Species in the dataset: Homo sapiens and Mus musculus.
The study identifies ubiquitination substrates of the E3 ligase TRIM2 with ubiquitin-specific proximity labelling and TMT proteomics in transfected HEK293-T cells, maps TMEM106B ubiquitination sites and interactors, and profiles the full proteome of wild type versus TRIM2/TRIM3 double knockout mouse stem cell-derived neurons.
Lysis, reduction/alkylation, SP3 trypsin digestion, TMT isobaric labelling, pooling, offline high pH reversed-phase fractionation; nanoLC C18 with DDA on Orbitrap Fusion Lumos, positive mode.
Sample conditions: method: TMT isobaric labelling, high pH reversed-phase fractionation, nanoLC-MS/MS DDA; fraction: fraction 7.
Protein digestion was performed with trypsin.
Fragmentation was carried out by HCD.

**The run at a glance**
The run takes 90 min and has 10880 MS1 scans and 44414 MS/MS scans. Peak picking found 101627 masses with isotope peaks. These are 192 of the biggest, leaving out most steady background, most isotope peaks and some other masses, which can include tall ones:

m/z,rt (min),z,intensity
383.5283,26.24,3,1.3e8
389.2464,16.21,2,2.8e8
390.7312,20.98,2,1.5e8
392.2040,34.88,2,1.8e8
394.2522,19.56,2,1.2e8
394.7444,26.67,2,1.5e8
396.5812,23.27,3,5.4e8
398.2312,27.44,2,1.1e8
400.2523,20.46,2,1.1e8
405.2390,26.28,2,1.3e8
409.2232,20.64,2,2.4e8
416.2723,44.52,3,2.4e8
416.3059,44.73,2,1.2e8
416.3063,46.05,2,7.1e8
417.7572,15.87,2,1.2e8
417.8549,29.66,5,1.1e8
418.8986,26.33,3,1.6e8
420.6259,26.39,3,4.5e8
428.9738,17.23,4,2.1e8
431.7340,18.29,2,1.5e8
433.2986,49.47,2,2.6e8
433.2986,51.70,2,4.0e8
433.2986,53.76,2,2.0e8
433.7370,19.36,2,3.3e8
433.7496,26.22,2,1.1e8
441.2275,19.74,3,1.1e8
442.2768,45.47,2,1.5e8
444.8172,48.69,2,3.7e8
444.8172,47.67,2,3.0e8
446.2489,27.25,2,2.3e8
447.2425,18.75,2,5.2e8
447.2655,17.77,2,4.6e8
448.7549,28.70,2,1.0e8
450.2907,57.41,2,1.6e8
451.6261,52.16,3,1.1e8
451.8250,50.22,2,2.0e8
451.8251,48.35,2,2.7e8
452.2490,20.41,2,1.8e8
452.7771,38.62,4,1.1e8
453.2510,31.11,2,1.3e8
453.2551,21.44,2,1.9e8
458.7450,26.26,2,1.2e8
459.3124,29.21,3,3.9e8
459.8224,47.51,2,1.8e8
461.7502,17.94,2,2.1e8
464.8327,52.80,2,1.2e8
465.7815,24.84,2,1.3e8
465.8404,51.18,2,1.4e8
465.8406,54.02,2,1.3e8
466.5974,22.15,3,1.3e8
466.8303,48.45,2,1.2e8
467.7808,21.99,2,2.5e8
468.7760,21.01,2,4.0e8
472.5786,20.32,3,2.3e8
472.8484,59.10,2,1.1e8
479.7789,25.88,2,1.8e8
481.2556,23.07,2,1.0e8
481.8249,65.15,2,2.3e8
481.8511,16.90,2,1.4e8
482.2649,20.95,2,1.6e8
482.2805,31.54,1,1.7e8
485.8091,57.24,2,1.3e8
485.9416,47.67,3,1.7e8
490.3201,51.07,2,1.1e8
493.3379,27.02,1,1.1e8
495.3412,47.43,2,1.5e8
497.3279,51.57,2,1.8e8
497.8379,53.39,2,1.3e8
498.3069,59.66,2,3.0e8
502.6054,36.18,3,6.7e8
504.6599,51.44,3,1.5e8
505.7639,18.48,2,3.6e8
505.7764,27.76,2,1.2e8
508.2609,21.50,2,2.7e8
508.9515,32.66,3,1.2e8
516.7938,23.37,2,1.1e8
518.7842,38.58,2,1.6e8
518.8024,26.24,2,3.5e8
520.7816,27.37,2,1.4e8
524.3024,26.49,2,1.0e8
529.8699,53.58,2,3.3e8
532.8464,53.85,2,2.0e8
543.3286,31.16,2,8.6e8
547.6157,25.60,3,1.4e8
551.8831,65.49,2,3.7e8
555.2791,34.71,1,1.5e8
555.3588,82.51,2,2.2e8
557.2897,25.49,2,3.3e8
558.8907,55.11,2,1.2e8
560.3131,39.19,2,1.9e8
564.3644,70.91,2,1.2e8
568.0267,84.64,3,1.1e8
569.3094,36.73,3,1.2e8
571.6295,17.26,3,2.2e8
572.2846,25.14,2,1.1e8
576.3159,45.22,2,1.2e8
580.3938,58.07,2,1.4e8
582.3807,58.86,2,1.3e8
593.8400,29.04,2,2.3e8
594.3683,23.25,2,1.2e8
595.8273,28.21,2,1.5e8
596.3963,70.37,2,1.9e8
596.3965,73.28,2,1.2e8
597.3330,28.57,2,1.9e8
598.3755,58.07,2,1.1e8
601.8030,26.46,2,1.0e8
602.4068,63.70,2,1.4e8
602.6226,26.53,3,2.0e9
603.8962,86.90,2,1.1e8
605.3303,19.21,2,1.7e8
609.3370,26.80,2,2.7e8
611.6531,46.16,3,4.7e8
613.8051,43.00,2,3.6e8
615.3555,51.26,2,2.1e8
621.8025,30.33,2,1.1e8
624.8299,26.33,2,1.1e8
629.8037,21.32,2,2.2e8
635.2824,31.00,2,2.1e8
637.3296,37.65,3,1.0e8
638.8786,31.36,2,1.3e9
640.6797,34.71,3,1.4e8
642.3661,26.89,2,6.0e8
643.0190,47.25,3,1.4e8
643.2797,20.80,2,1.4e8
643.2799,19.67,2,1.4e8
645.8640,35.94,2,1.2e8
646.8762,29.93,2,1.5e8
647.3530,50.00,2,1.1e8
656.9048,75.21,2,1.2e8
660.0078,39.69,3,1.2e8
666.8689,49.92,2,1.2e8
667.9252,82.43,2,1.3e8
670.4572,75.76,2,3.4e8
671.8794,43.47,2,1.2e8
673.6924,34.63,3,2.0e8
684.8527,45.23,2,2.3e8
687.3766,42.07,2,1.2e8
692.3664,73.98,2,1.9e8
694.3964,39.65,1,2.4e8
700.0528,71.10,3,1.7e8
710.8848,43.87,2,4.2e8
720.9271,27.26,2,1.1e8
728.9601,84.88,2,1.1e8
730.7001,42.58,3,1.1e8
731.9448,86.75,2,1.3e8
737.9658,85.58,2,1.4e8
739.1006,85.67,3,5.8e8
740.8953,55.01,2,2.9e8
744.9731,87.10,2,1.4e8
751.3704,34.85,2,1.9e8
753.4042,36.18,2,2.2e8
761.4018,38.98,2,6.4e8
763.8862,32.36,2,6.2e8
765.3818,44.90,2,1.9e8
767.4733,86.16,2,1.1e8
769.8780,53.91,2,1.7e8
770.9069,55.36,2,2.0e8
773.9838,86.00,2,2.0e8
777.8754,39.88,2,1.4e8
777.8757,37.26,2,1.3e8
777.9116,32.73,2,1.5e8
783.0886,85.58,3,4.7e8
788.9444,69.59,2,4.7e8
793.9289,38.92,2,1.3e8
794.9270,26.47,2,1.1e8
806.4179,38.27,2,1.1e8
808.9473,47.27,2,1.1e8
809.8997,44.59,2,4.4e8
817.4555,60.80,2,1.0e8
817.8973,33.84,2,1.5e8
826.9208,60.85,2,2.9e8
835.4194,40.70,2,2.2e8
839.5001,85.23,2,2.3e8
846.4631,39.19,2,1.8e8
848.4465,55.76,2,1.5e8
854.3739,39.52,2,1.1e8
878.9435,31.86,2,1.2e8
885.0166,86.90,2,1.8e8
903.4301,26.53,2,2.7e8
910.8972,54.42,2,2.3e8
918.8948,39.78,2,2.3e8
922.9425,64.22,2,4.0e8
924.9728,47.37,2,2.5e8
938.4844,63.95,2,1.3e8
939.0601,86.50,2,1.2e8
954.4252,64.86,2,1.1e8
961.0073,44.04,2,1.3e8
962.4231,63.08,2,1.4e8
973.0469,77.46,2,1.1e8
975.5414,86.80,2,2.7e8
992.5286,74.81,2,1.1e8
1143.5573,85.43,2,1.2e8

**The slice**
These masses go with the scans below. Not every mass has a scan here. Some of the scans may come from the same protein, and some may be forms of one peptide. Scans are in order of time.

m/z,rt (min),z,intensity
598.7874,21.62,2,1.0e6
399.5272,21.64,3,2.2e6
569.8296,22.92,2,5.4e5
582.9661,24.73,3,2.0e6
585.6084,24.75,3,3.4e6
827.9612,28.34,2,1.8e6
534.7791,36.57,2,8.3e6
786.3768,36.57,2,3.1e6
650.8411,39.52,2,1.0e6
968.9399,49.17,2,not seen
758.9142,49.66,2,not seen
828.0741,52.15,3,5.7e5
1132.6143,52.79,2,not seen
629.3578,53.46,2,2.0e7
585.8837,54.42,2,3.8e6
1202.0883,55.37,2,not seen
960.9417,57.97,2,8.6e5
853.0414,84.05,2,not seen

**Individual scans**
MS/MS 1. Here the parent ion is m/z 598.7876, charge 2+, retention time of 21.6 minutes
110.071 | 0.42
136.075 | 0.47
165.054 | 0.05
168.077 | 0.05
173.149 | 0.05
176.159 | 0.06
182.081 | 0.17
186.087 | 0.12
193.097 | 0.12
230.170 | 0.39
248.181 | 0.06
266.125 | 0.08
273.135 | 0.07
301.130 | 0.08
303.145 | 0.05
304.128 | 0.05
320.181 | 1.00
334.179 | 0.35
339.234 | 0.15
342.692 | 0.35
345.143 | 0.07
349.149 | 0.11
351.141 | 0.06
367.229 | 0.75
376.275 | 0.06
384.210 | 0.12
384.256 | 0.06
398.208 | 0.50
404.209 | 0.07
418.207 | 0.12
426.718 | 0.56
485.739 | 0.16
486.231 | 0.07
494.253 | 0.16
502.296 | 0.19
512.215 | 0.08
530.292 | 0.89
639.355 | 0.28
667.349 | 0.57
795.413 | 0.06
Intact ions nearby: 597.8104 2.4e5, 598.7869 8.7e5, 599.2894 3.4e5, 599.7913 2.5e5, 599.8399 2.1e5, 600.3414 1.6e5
Peak assignments: y1 (182.08), y2 (345.14), b1 (367.23), b2 (530.29), b3 (667.35), b4 (795.41), b4 2+ (398.21), b5 2+ (426.72), y4-H2O (512.22), b5-NH3 2+ (418.21), a1 (339.23), a2 (502.30), a3 (639.36), QG internal (186.09), HQ internal (266.13), YH-CO internal (273.14), YH internal (301.13), QGY internal (349.15), imm H (110.07), imm Y (136.08), tag ion (230.17)
Likeliest peptide: (+229.16)-HYHQGYY (confidence 0.99)
Source protein: Heterogeneous nuclear ribonucleoprotein U (Hnrnpu, Q8VEK3)

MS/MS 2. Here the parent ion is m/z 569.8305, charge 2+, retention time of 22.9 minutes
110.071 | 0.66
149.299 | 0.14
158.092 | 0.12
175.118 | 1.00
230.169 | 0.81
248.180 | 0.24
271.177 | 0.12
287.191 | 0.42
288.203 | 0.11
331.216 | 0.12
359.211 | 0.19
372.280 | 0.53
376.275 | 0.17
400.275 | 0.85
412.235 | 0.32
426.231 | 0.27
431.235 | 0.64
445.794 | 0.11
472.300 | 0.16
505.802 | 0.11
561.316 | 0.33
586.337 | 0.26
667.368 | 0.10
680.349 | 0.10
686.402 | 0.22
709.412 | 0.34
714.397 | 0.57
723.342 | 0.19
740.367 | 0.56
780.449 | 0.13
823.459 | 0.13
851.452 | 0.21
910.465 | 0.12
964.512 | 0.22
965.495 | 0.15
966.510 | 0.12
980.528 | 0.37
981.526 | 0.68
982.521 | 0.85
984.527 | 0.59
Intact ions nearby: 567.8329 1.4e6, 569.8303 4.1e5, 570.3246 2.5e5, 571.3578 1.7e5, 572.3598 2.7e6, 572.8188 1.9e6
Peak assignments: y1 (175.12), y2 (288.20), y5 (667.37), y6 (780.45), b1 (359.21), b2 (472.30), b3 (586.34), b4 (714.40), b5 (851.45), b5 2+ (426.23), y1-NH3 (158.09), y2-NH3 (271.18), a1 (331.22), a4 (686.40), a5 (823.46), precursor-NH3 2+ (561.32), imm H (110.07), tag ion (230.17)
Likeliest peptide: (+229.16)-ELNQHLR (confidence 0.85); or (+229.16)-EINQHIR (confidence 0.10)
Source protein: Transcription factor MafG (Mafg, O54790) (or a close relative)

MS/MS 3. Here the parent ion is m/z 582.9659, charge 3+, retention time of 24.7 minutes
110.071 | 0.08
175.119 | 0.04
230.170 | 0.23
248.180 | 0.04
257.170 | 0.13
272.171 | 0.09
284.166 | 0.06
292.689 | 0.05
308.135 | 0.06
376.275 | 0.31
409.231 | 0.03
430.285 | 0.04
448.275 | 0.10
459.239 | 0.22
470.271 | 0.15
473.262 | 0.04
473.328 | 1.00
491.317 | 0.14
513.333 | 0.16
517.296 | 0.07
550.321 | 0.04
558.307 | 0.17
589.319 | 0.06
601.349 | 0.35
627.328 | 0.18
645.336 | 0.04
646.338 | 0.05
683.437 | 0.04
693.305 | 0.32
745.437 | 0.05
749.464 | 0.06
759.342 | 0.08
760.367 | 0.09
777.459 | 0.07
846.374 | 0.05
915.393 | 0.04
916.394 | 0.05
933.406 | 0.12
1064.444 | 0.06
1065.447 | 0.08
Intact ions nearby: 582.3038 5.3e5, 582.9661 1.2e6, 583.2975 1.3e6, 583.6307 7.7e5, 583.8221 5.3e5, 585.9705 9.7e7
Peak assignments: y1 (376.28), y2 (513.33), y2 2+ (257.17), y3 2+ (292.69), y4 (683.44), b5 (759.34), b6 (846.37), b7 (933.41), b8 (1064.44), b7-H2O (915.39), imm H (110.07), tag ion (230.17), b7-H2O M+1 (916.39), b8 M+1 (1065.45)
Likeliest peptide: (+229.16)-ENNGDSSMVAHK(+229.16) (confidence 0.99)
Source protein: Protein phosphatase 1E (Ppm1e, Q80TL0)

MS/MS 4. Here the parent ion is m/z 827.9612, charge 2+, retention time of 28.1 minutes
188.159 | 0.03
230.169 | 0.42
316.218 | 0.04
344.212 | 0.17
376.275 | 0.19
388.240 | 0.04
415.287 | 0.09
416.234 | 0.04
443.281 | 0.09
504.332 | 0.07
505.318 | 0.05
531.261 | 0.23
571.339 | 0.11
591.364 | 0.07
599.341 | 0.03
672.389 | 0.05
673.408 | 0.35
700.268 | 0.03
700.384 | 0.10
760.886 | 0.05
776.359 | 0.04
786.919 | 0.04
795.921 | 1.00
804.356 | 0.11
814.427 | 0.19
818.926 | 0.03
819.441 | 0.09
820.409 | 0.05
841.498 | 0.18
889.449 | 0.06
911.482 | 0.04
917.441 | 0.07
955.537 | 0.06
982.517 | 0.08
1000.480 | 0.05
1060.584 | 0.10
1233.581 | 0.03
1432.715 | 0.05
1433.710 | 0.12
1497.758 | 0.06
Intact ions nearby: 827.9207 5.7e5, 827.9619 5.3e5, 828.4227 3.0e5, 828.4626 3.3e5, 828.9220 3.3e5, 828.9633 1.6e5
Peak assignments: y1 (376.28), y2 (505.32), y4 (673.41), y6 (841.50), y7 (955.54), b1 (344.21), b2 (443.28), b3 (571.34), b4 (700.38), b5 (814.43), b6 (911.48), b7 (982.52), a1 (316.22), a2 (415.29), a4 (672.39), precursor-NH3 2+ (819.44), tag ion (230.17)
Likeliest peptide: (+229.16)-NVQENPAPAEK(+229.16) (confidence 0.99)
Source protein: Zinc phosphodiesterase ELAC protein 2 (Elac2, Q80Y81)

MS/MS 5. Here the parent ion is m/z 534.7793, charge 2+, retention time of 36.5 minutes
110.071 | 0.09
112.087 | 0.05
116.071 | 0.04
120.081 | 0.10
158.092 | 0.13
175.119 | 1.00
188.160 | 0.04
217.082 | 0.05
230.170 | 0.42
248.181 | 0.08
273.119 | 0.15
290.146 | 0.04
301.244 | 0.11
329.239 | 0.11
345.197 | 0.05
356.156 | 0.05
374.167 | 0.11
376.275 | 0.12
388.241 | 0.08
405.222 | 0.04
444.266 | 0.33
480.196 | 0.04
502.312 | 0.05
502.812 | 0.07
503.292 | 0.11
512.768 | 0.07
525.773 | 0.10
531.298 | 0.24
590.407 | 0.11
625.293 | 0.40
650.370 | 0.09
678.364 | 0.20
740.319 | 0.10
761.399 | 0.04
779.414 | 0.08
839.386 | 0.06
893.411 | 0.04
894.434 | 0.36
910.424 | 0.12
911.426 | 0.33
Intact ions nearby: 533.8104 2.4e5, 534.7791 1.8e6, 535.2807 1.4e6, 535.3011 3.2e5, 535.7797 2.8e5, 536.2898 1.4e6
Peak assignments: y1 (175.12), y2 (290.15), y5 (625.29), y6 (740.32), b1 (329.24), b2 (444.27), b3 (531.30), b4 (678.36), b5 (779.41), b6 (894.43), y1-NH3 (158.09), y2-NH3 (273.12), y3-NH3 (374.17), b5-H2O (761.40), a1 (301.24), a4 (650.37), precursor-H2O 2+ (525.77), TD internal (217.08), imm R-NH3 (112.09), imm F (120.08), tag ion (230.17)
Likeliest peptide: (+229.16)-VDSFTDR (confidence 0.99)
Source protein: Protein phosphatase 1E (Ppm1e, Q80TL0)

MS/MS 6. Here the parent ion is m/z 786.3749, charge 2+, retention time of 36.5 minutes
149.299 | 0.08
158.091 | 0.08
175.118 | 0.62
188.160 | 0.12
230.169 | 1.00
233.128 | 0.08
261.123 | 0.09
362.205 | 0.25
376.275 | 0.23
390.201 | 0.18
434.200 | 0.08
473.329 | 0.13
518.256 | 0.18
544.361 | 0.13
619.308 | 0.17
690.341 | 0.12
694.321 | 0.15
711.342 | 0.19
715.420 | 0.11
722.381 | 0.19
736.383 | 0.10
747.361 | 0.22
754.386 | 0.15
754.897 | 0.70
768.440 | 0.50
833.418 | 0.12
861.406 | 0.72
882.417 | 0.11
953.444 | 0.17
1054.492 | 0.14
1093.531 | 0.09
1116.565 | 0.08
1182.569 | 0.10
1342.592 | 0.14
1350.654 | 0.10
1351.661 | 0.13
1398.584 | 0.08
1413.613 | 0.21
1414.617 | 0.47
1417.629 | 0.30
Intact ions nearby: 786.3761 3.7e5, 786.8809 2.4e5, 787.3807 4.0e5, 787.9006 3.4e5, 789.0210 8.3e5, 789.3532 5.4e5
Peak assignments: y1 (175.12), y5 (711.34), y7 (882.42), y8 (953.44), y9 (1054.49), b1 (390.20), b2 (518.26), b3 (619.31), b4 (690.34), b5 (747.36), b6 (861.41), y1-NH3 (158.09), y3-NH3 (434.20), y5-NH3 (694.32), a1 (362.21), tag ion (230.17)
Likeliest peptide: (+229.16)-C(+57.02)QTAGNPYFER (confidence 0.99)
Source protein: Dolichol kinase (Dolk, Q8R2Y3)

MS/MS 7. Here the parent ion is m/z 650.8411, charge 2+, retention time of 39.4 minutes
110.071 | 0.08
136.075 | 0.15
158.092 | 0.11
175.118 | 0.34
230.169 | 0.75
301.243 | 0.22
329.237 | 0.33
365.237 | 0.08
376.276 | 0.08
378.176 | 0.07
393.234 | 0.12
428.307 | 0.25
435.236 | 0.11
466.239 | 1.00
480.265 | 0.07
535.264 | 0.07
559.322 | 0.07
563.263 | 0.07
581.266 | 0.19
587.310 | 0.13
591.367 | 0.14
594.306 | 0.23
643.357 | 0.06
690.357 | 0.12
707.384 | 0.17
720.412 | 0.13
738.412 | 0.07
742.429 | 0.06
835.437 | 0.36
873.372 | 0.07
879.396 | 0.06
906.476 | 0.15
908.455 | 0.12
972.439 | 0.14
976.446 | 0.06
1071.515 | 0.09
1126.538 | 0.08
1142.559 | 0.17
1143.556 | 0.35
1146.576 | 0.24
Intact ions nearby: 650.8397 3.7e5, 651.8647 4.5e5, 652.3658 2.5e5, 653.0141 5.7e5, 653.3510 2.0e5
Peak assignments: y1 (175.12), y4 (466.24), y5 (581.27), y7 (873.37), y8 (972.44), b1 (329.24), b2 (428.31), b3 (591.37), b4 (720.41), b5 (835.44), b6 (906.48), y1-NH3 (158.09), y3-NH3 (378.18), a1 (301.24), imm Y (136.08), tag ion (230.17)
Likeliest peptide: (+229.16)-VVYEN(+0.98)AYGR (confidence 0.99)
Source protein: Thioredoxin reductase 1, cytoplasmic (Txnrd1, Q9JMH6)

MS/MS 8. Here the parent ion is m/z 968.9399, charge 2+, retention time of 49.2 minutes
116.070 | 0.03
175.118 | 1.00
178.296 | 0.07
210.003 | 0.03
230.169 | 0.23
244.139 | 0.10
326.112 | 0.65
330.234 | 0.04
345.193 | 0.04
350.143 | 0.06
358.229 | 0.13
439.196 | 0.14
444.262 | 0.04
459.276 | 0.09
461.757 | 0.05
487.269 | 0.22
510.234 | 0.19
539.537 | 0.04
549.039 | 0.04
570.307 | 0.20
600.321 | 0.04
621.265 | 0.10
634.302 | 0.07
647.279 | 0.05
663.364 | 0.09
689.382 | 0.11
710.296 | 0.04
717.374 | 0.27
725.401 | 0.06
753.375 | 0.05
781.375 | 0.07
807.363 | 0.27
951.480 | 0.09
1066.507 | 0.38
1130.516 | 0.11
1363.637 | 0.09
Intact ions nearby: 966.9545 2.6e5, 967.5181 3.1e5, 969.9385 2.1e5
Peak assignments: y1 (175.12), y2 (326.11), y3 (439.20), y4 (510.23), y7 (807.36), b1 (358.23), b2 (487.27), b3 (634.30), b4 (781.38), b7 (1130.52), y5-H2O (621.27), b3-CH4SO (570.31), b4-CH4SO (717.37), b6-CH4SO (951.48), b7-CH4SO (1066.51), b10-CH4SO (1363.64), a1 (330.23), a2 (459.28), a4 (753.38), PHD internal (350.14), PHDPAE internal (647.28), tag ion (230.17)
Likeliest peptide: (+229.16)-QEM(+15.99)FPHDPAEALC(+47.98)R (confidence 0.90)
Source protein: Protein phosphatase 1E (Ppm1e, Q80TL0)

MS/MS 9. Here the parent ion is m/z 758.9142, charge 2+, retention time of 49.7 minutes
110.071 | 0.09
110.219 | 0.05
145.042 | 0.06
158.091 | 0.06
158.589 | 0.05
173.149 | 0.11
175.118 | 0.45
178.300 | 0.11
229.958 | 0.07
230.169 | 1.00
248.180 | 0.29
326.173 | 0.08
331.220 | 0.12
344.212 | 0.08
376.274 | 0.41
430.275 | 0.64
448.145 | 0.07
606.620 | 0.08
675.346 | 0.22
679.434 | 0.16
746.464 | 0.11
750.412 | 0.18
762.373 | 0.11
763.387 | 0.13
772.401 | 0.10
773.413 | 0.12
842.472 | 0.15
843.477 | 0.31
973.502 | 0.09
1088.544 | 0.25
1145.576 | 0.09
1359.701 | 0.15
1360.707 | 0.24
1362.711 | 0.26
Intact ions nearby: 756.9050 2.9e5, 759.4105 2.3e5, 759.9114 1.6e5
Peak assignments: none
Likeliest peptide: no reliable match

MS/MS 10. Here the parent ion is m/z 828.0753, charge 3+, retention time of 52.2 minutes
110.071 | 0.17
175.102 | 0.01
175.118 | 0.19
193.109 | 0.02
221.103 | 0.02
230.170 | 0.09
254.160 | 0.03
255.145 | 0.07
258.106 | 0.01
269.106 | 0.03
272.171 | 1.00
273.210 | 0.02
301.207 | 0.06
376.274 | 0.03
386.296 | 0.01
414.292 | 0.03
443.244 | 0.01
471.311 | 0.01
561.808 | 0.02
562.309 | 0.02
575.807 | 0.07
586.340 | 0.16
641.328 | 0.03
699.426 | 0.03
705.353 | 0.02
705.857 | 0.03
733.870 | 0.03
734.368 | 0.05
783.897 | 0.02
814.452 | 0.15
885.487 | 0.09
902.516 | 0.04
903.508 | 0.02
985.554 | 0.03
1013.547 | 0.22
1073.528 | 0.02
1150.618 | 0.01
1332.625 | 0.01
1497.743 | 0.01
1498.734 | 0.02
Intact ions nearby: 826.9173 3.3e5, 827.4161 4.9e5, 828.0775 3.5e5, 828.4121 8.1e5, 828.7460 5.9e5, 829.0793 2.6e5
Peak assignments: y1 (175.12), y2 (272.17), y10 (1073.53), y12 (1332.63), b1 (301.21), b2 (414.29), b3 (471.31), b4 (586.34), b5 (699.43), b6 (814.45), b7 (885.49), b8 (1013.55), b9 (1150.62), b9 2+ (575.81), b10 2+ (641.33), b11 2+ (705.35), b12 2+ (733.87), y2-H2O (254.16), y2-NH3 (255.15), a1 (273.21), a2 (386.30), a8 (985.55), HM internal (269.11), imm H (110.07), tag ion (230.17), b11 2+ M+1 (705.86), b12 2+ M+1 (734.37)
Likeliest peptide: (+229.16)-ALGDIDAQHMQGVQETATDPR (confidence 0.99)
Source protein: Isoform 3 of Hyccin (Hycc1, Q6P9N1-3) (or a close relative)

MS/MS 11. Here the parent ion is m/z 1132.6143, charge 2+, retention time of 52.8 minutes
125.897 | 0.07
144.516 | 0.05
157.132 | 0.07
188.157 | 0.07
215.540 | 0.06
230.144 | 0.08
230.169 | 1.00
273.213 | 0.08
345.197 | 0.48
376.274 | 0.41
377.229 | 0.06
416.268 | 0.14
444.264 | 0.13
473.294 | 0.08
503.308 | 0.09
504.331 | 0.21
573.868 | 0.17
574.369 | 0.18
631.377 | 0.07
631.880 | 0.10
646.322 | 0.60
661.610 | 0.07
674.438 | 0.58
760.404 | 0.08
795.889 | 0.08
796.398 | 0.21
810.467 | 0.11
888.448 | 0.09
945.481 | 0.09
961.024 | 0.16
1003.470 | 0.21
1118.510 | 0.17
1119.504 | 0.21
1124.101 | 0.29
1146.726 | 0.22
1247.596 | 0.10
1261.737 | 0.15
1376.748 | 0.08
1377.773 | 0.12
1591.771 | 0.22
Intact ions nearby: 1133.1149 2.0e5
Peak assignments: y1 (376.27), y2 (504.33), y4 (674.44), y6 (1146.73), y7 (1261.74), y7 2+ (631.38), b1 (345.20), b2 (444.26), b4 (646.32), b6 (888.45), b7 (1003.47), b8 (1118.51), b10 2+ (795.89), a2 (416.27), a3 (503.31), precursor-NH3 2+ (1124.10), DK(+229.16) internal (473.29), tag ion (230.17), y7 2+ M+1 (631.88), b8 M+1 (1119.50)
Likeliest peptide: (+229.16)-DVSDIEDDK(+229.16)DGIQK(+229.16) (confidence 0.99)
Source protein: Hexokinase-2 (Hk2, O08528)

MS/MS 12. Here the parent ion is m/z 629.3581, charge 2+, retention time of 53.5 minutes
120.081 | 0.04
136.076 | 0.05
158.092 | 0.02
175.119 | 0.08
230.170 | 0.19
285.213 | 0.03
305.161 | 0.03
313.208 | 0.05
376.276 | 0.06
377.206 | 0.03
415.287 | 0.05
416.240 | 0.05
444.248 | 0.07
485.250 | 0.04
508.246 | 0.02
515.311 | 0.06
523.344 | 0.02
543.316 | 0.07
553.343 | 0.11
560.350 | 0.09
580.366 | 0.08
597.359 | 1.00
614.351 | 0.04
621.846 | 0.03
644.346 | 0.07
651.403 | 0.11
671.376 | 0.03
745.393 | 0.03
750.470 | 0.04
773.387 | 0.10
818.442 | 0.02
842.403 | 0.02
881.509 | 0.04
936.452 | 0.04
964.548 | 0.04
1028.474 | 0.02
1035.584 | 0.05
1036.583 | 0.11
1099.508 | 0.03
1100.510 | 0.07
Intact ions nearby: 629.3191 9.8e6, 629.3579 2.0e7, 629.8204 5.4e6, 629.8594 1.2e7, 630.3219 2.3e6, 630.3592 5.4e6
Peak assignments: y1 (376.28), y2 (523.34), y3 (580.37), y4 (651.40), y5 (750.47), y6 (881.51), b1 (377.21), b2 (508.25), b2-CH4SO (444.25), b3-CH4SO (543.32), b4-CH4SO (614.35), b5-CH4SO (671.38), b6-CH4SO (818.44), precursor-CH4SO 2+ (597.36), imm F (120.08), tag ion (230.17)
Likeliest peptide: (+229.16)-M(+15.99)MVAGFK(+229.16) (confidence 0.90)
Source protein: Heterogeneous nuclear ribonucleoprotein U (Hnrnpu, Q8VEK3)

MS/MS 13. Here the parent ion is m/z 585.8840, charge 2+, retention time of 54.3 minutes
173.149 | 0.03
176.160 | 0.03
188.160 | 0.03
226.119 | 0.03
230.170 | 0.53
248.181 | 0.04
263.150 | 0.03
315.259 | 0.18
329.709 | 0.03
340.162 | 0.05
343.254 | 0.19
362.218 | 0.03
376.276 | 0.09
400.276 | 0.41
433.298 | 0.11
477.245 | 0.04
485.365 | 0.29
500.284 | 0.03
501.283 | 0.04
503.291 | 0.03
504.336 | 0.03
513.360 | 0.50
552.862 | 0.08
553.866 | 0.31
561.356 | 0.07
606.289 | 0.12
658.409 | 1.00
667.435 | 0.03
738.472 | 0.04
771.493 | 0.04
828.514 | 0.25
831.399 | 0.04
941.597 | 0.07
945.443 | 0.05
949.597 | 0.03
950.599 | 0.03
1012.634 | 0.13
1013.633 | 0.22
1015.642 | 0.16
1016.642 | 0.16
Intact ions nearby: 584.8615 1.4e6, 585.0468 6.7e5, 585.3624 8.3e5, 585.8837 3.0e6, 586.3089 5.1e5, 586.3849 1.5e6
Peak assignments: y1 (376.28), y2 (433.30), y3 (504.34), y4 (561.36), y5 (658.41), y5 2+ (329.71), y6 (771.49), y7 (828.51), b1 (343.25), b2 (400.28), b3 (513.36), b5 (667.44), b6 (738.47), a1 (315.26), a3 (485.37), PGA internal (226.12), tag ion (230.17)
Likeliest peptide: (+229.16)-IGLPGAGK(+229.16) (confidence 0.90); or (+229.16)-LGLPGAGK(+229.16) (confidence 0.05)
Source protein: Heterogeneous nuclear ribonucleoprotein U (Hnrnpu, Q8VEK3) (or a close relative)

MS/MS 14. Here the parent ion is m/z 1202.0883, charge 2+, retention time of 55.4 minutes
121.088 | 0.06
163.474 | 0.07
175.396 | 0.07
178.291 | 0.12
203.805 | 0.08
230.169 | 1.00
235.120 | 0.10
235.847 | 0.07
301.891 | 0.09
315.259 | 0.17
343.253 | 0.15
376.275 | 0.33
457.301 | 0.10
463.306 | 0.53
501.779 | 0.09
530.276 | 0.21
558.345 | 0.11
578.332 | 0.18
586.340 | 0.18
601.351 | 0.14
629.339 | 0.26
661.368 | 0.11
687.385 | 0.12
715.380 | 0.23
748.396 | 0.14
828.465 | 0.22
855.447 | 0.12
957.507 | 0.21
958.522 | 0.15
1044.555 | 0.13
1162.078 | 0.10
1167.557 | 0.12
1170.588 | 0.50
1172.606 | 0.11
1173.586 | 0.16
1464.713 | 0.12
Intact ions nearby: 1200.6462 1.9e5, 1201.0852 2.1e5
Peak assignments: y1 (376.28), y2 (463.31), y3 (578.33), b1 (343.25), b2 (457.30), b3 (586.34), b4 (715.38), b5 (828.47), b6 (957.51), b8 (1172.61), y4-CH4SO (661.37), a1 (315.26), a3 (558.35), a4 (687.39), tag ion (230.17)
Likeliest peptide: (+229.16)-INEELESQYQQSM(+15.99)DSK(+229.16) (confidence 0.99)
Source protein: Small acidic protein (Smap, Q9R0P4)

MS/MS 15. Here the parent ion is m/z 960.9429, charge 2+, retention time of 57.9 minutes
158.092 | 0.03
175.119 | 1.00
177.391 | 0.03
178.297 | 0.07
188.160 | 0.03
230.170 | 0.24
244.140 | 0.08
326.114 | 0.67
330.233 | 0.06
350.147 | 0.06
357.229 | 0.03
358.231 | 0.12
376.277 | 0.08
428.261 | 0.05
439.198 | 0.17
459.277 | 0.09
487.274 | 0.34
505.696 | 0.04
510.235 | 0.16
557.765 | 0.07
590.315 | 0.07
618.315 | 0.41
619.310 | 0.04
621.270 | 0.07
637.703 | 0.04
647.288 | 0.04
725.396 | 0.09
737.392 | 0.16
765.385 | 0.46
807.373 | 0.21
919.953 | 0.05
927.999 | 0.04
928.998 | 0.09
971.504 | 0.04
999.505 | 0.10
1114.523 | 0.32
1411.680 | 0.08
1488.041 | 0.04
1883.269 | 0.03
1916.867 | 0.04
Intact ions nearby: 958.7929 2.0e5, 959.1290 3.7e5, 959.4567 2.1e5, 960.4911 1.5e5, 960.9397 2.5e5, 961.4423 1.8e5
Relative to scan 8, the neutral mass is about 15.99 Da lighter. Shared peaks include scan 8's b1, b2, y1, y2, y3, y4 and y7. Shifted by that mass: that scan's b3 to 618.32, b4 to 765.39, b7 to 1114.52.
Peak assignments: y1 (175.12), y2 (326.11), y3 (439.20), y4 (510.24), y7 (807.37), b1 (358.23), b2 (487.27), b3 (618.32), b4 (765.39), b6 (999.51), b7 (1114.52), b7 2+ (557.77), y1-NH3 (158.09), y5-H2O (621.27), a1 (330.23), a2 (459.28), a3 (590.32), a4 (737.39), a6 (971.50), PHD internal (350.15), tag ion (230.17)
Likeliest peptide: (+229.16)-QEMFPHDPAEALC(+47.98)R (confidence 0.90)
Source protein: Protein phosphatase 1E (Ppm1e, Q80TL0)

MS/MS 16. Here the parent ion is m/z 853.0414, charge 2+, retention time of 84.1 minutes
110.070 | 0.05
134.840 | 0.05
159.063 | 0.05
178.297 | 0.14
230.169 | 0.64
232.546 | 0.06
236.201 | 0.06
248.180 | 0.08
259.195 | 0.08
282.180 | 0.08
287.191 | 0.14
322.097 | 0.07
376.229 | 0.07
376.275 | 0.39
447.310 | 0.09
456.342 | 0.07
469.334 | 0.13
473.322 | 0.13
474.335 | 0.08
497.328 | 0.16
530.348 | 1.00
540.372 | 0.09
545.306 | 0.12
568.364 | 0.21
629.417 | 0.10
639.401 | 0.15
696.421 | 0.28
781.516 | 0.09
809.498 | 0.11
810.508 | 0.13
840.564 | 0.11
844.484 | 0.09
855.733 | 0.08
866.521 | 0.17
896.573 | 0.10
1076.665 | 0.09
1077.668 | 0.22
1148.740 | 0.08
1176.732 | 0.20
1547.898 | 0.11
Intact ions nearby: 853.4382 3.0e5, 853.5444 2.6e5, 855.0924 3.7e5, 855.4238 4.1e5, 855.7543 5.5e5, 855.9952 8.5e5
Peak assignments: y1 (376.28), y3 (530.35), y4 (629.42), y7 (896.57), b1 (287.19), b3 (497.33), b4 (568.36), b5 (639.40), b6 (696.42), b8 (866.52), b10 (1076.67), a1 (259.20), a3 (469.33), a4 (540.37), PLA internal (282.18), tag ion (230.17)
Likeliest peptide: (+229.16)-GPLAAGLGPLVPGK(+229.16) (confidence 0.99)
Source protein: Transcription factor MafG (Mafg, O54790)

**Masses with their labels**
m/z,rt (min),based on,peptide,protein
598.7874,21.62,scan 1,(+229.16)-HYHQGYY,Hnrnpu
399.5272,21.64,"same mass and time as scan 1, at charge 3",(+229.16)-HYHQGYY,Hnrnpu
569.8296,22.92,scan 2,(+229.16)-ELNQHLR,Mafg (or a close relative)
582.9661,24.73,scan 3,(+229.16)-ENNGDSSMVAHK(+229.16),Ppm1e
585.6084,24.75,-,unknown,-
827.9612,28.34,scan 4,(+229.16)-NVQENPAPAEK(+229.16),Elac2
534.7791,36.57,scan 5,(+229.16)-VDSFTDR,Ppm1e
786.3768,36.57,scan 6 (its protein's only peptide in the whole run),(+229.16)-C(+57.02)QTAGNPYFER,Dolk (rests on one peptide)
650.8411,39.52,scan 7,(+229.16)-VVYEN(+0.98)AYGR,Txnrd1
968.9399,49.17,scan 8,(+229.16)-QEM(+15.99)FPHDPAEALC(+47.98)R,Ppm1e
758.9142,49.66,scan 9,unknown,-
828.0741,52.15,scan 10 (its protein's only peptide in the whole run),(+229.16)-ALGDIDAQHMQGVQETATDPR,Hycc1 (or a close relative) (rests on one peptide)
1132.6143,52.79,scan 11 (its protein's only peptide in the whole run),(+229.16)-DVSDIEDDK(+229.16)DGIQK(+229.16),Hk2 (rests on one peptide)
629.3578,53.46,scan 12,(+229.16)-M(+15.99)MVAGFK(+229.16),Hnrnpu
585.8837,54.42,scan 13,(+229.16)-IGLPGAGK(+229.16),Hnrnpu (or a close relative)
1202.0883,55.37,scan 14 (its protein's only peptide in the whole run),(+229.16)-INEELESQYQQSM(+15.99)DSK(+229.16),Smap (rests on one peptide)
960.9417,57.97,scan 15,(+229.16)-QEMFPHDPAEALC(+47.98)R,Ppm1e
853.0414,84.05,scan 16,(+229.16)-GPLAAGLGPLVPGK(+229.16),Mafg

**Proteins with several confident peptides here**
- Scans 1, 12 and 13: 3 peptides of Heterogeneous nuclear ribonucleoprotein U (Hnrnpu, Q8VEK3). These scans cover residues 479-486, 513-519 and 794-800 of its 800 residues. 1 of the peptides could also come from a close relative.
- Scans 2 and 16: 2 peptides of Transcription factor MafG (Mafg, O54790). These scans cover residues 36-42 and 131-144 of its 162 residues. 1 of the peptides could also come from a close relative.
- Scans 3, 5, 8 and 15: 3 peptides of Protein phosphatase 1E (Ppm1e, Q80TL0). These scans cover residues 292-305, 453-464 and 543-549 of its 749 residues.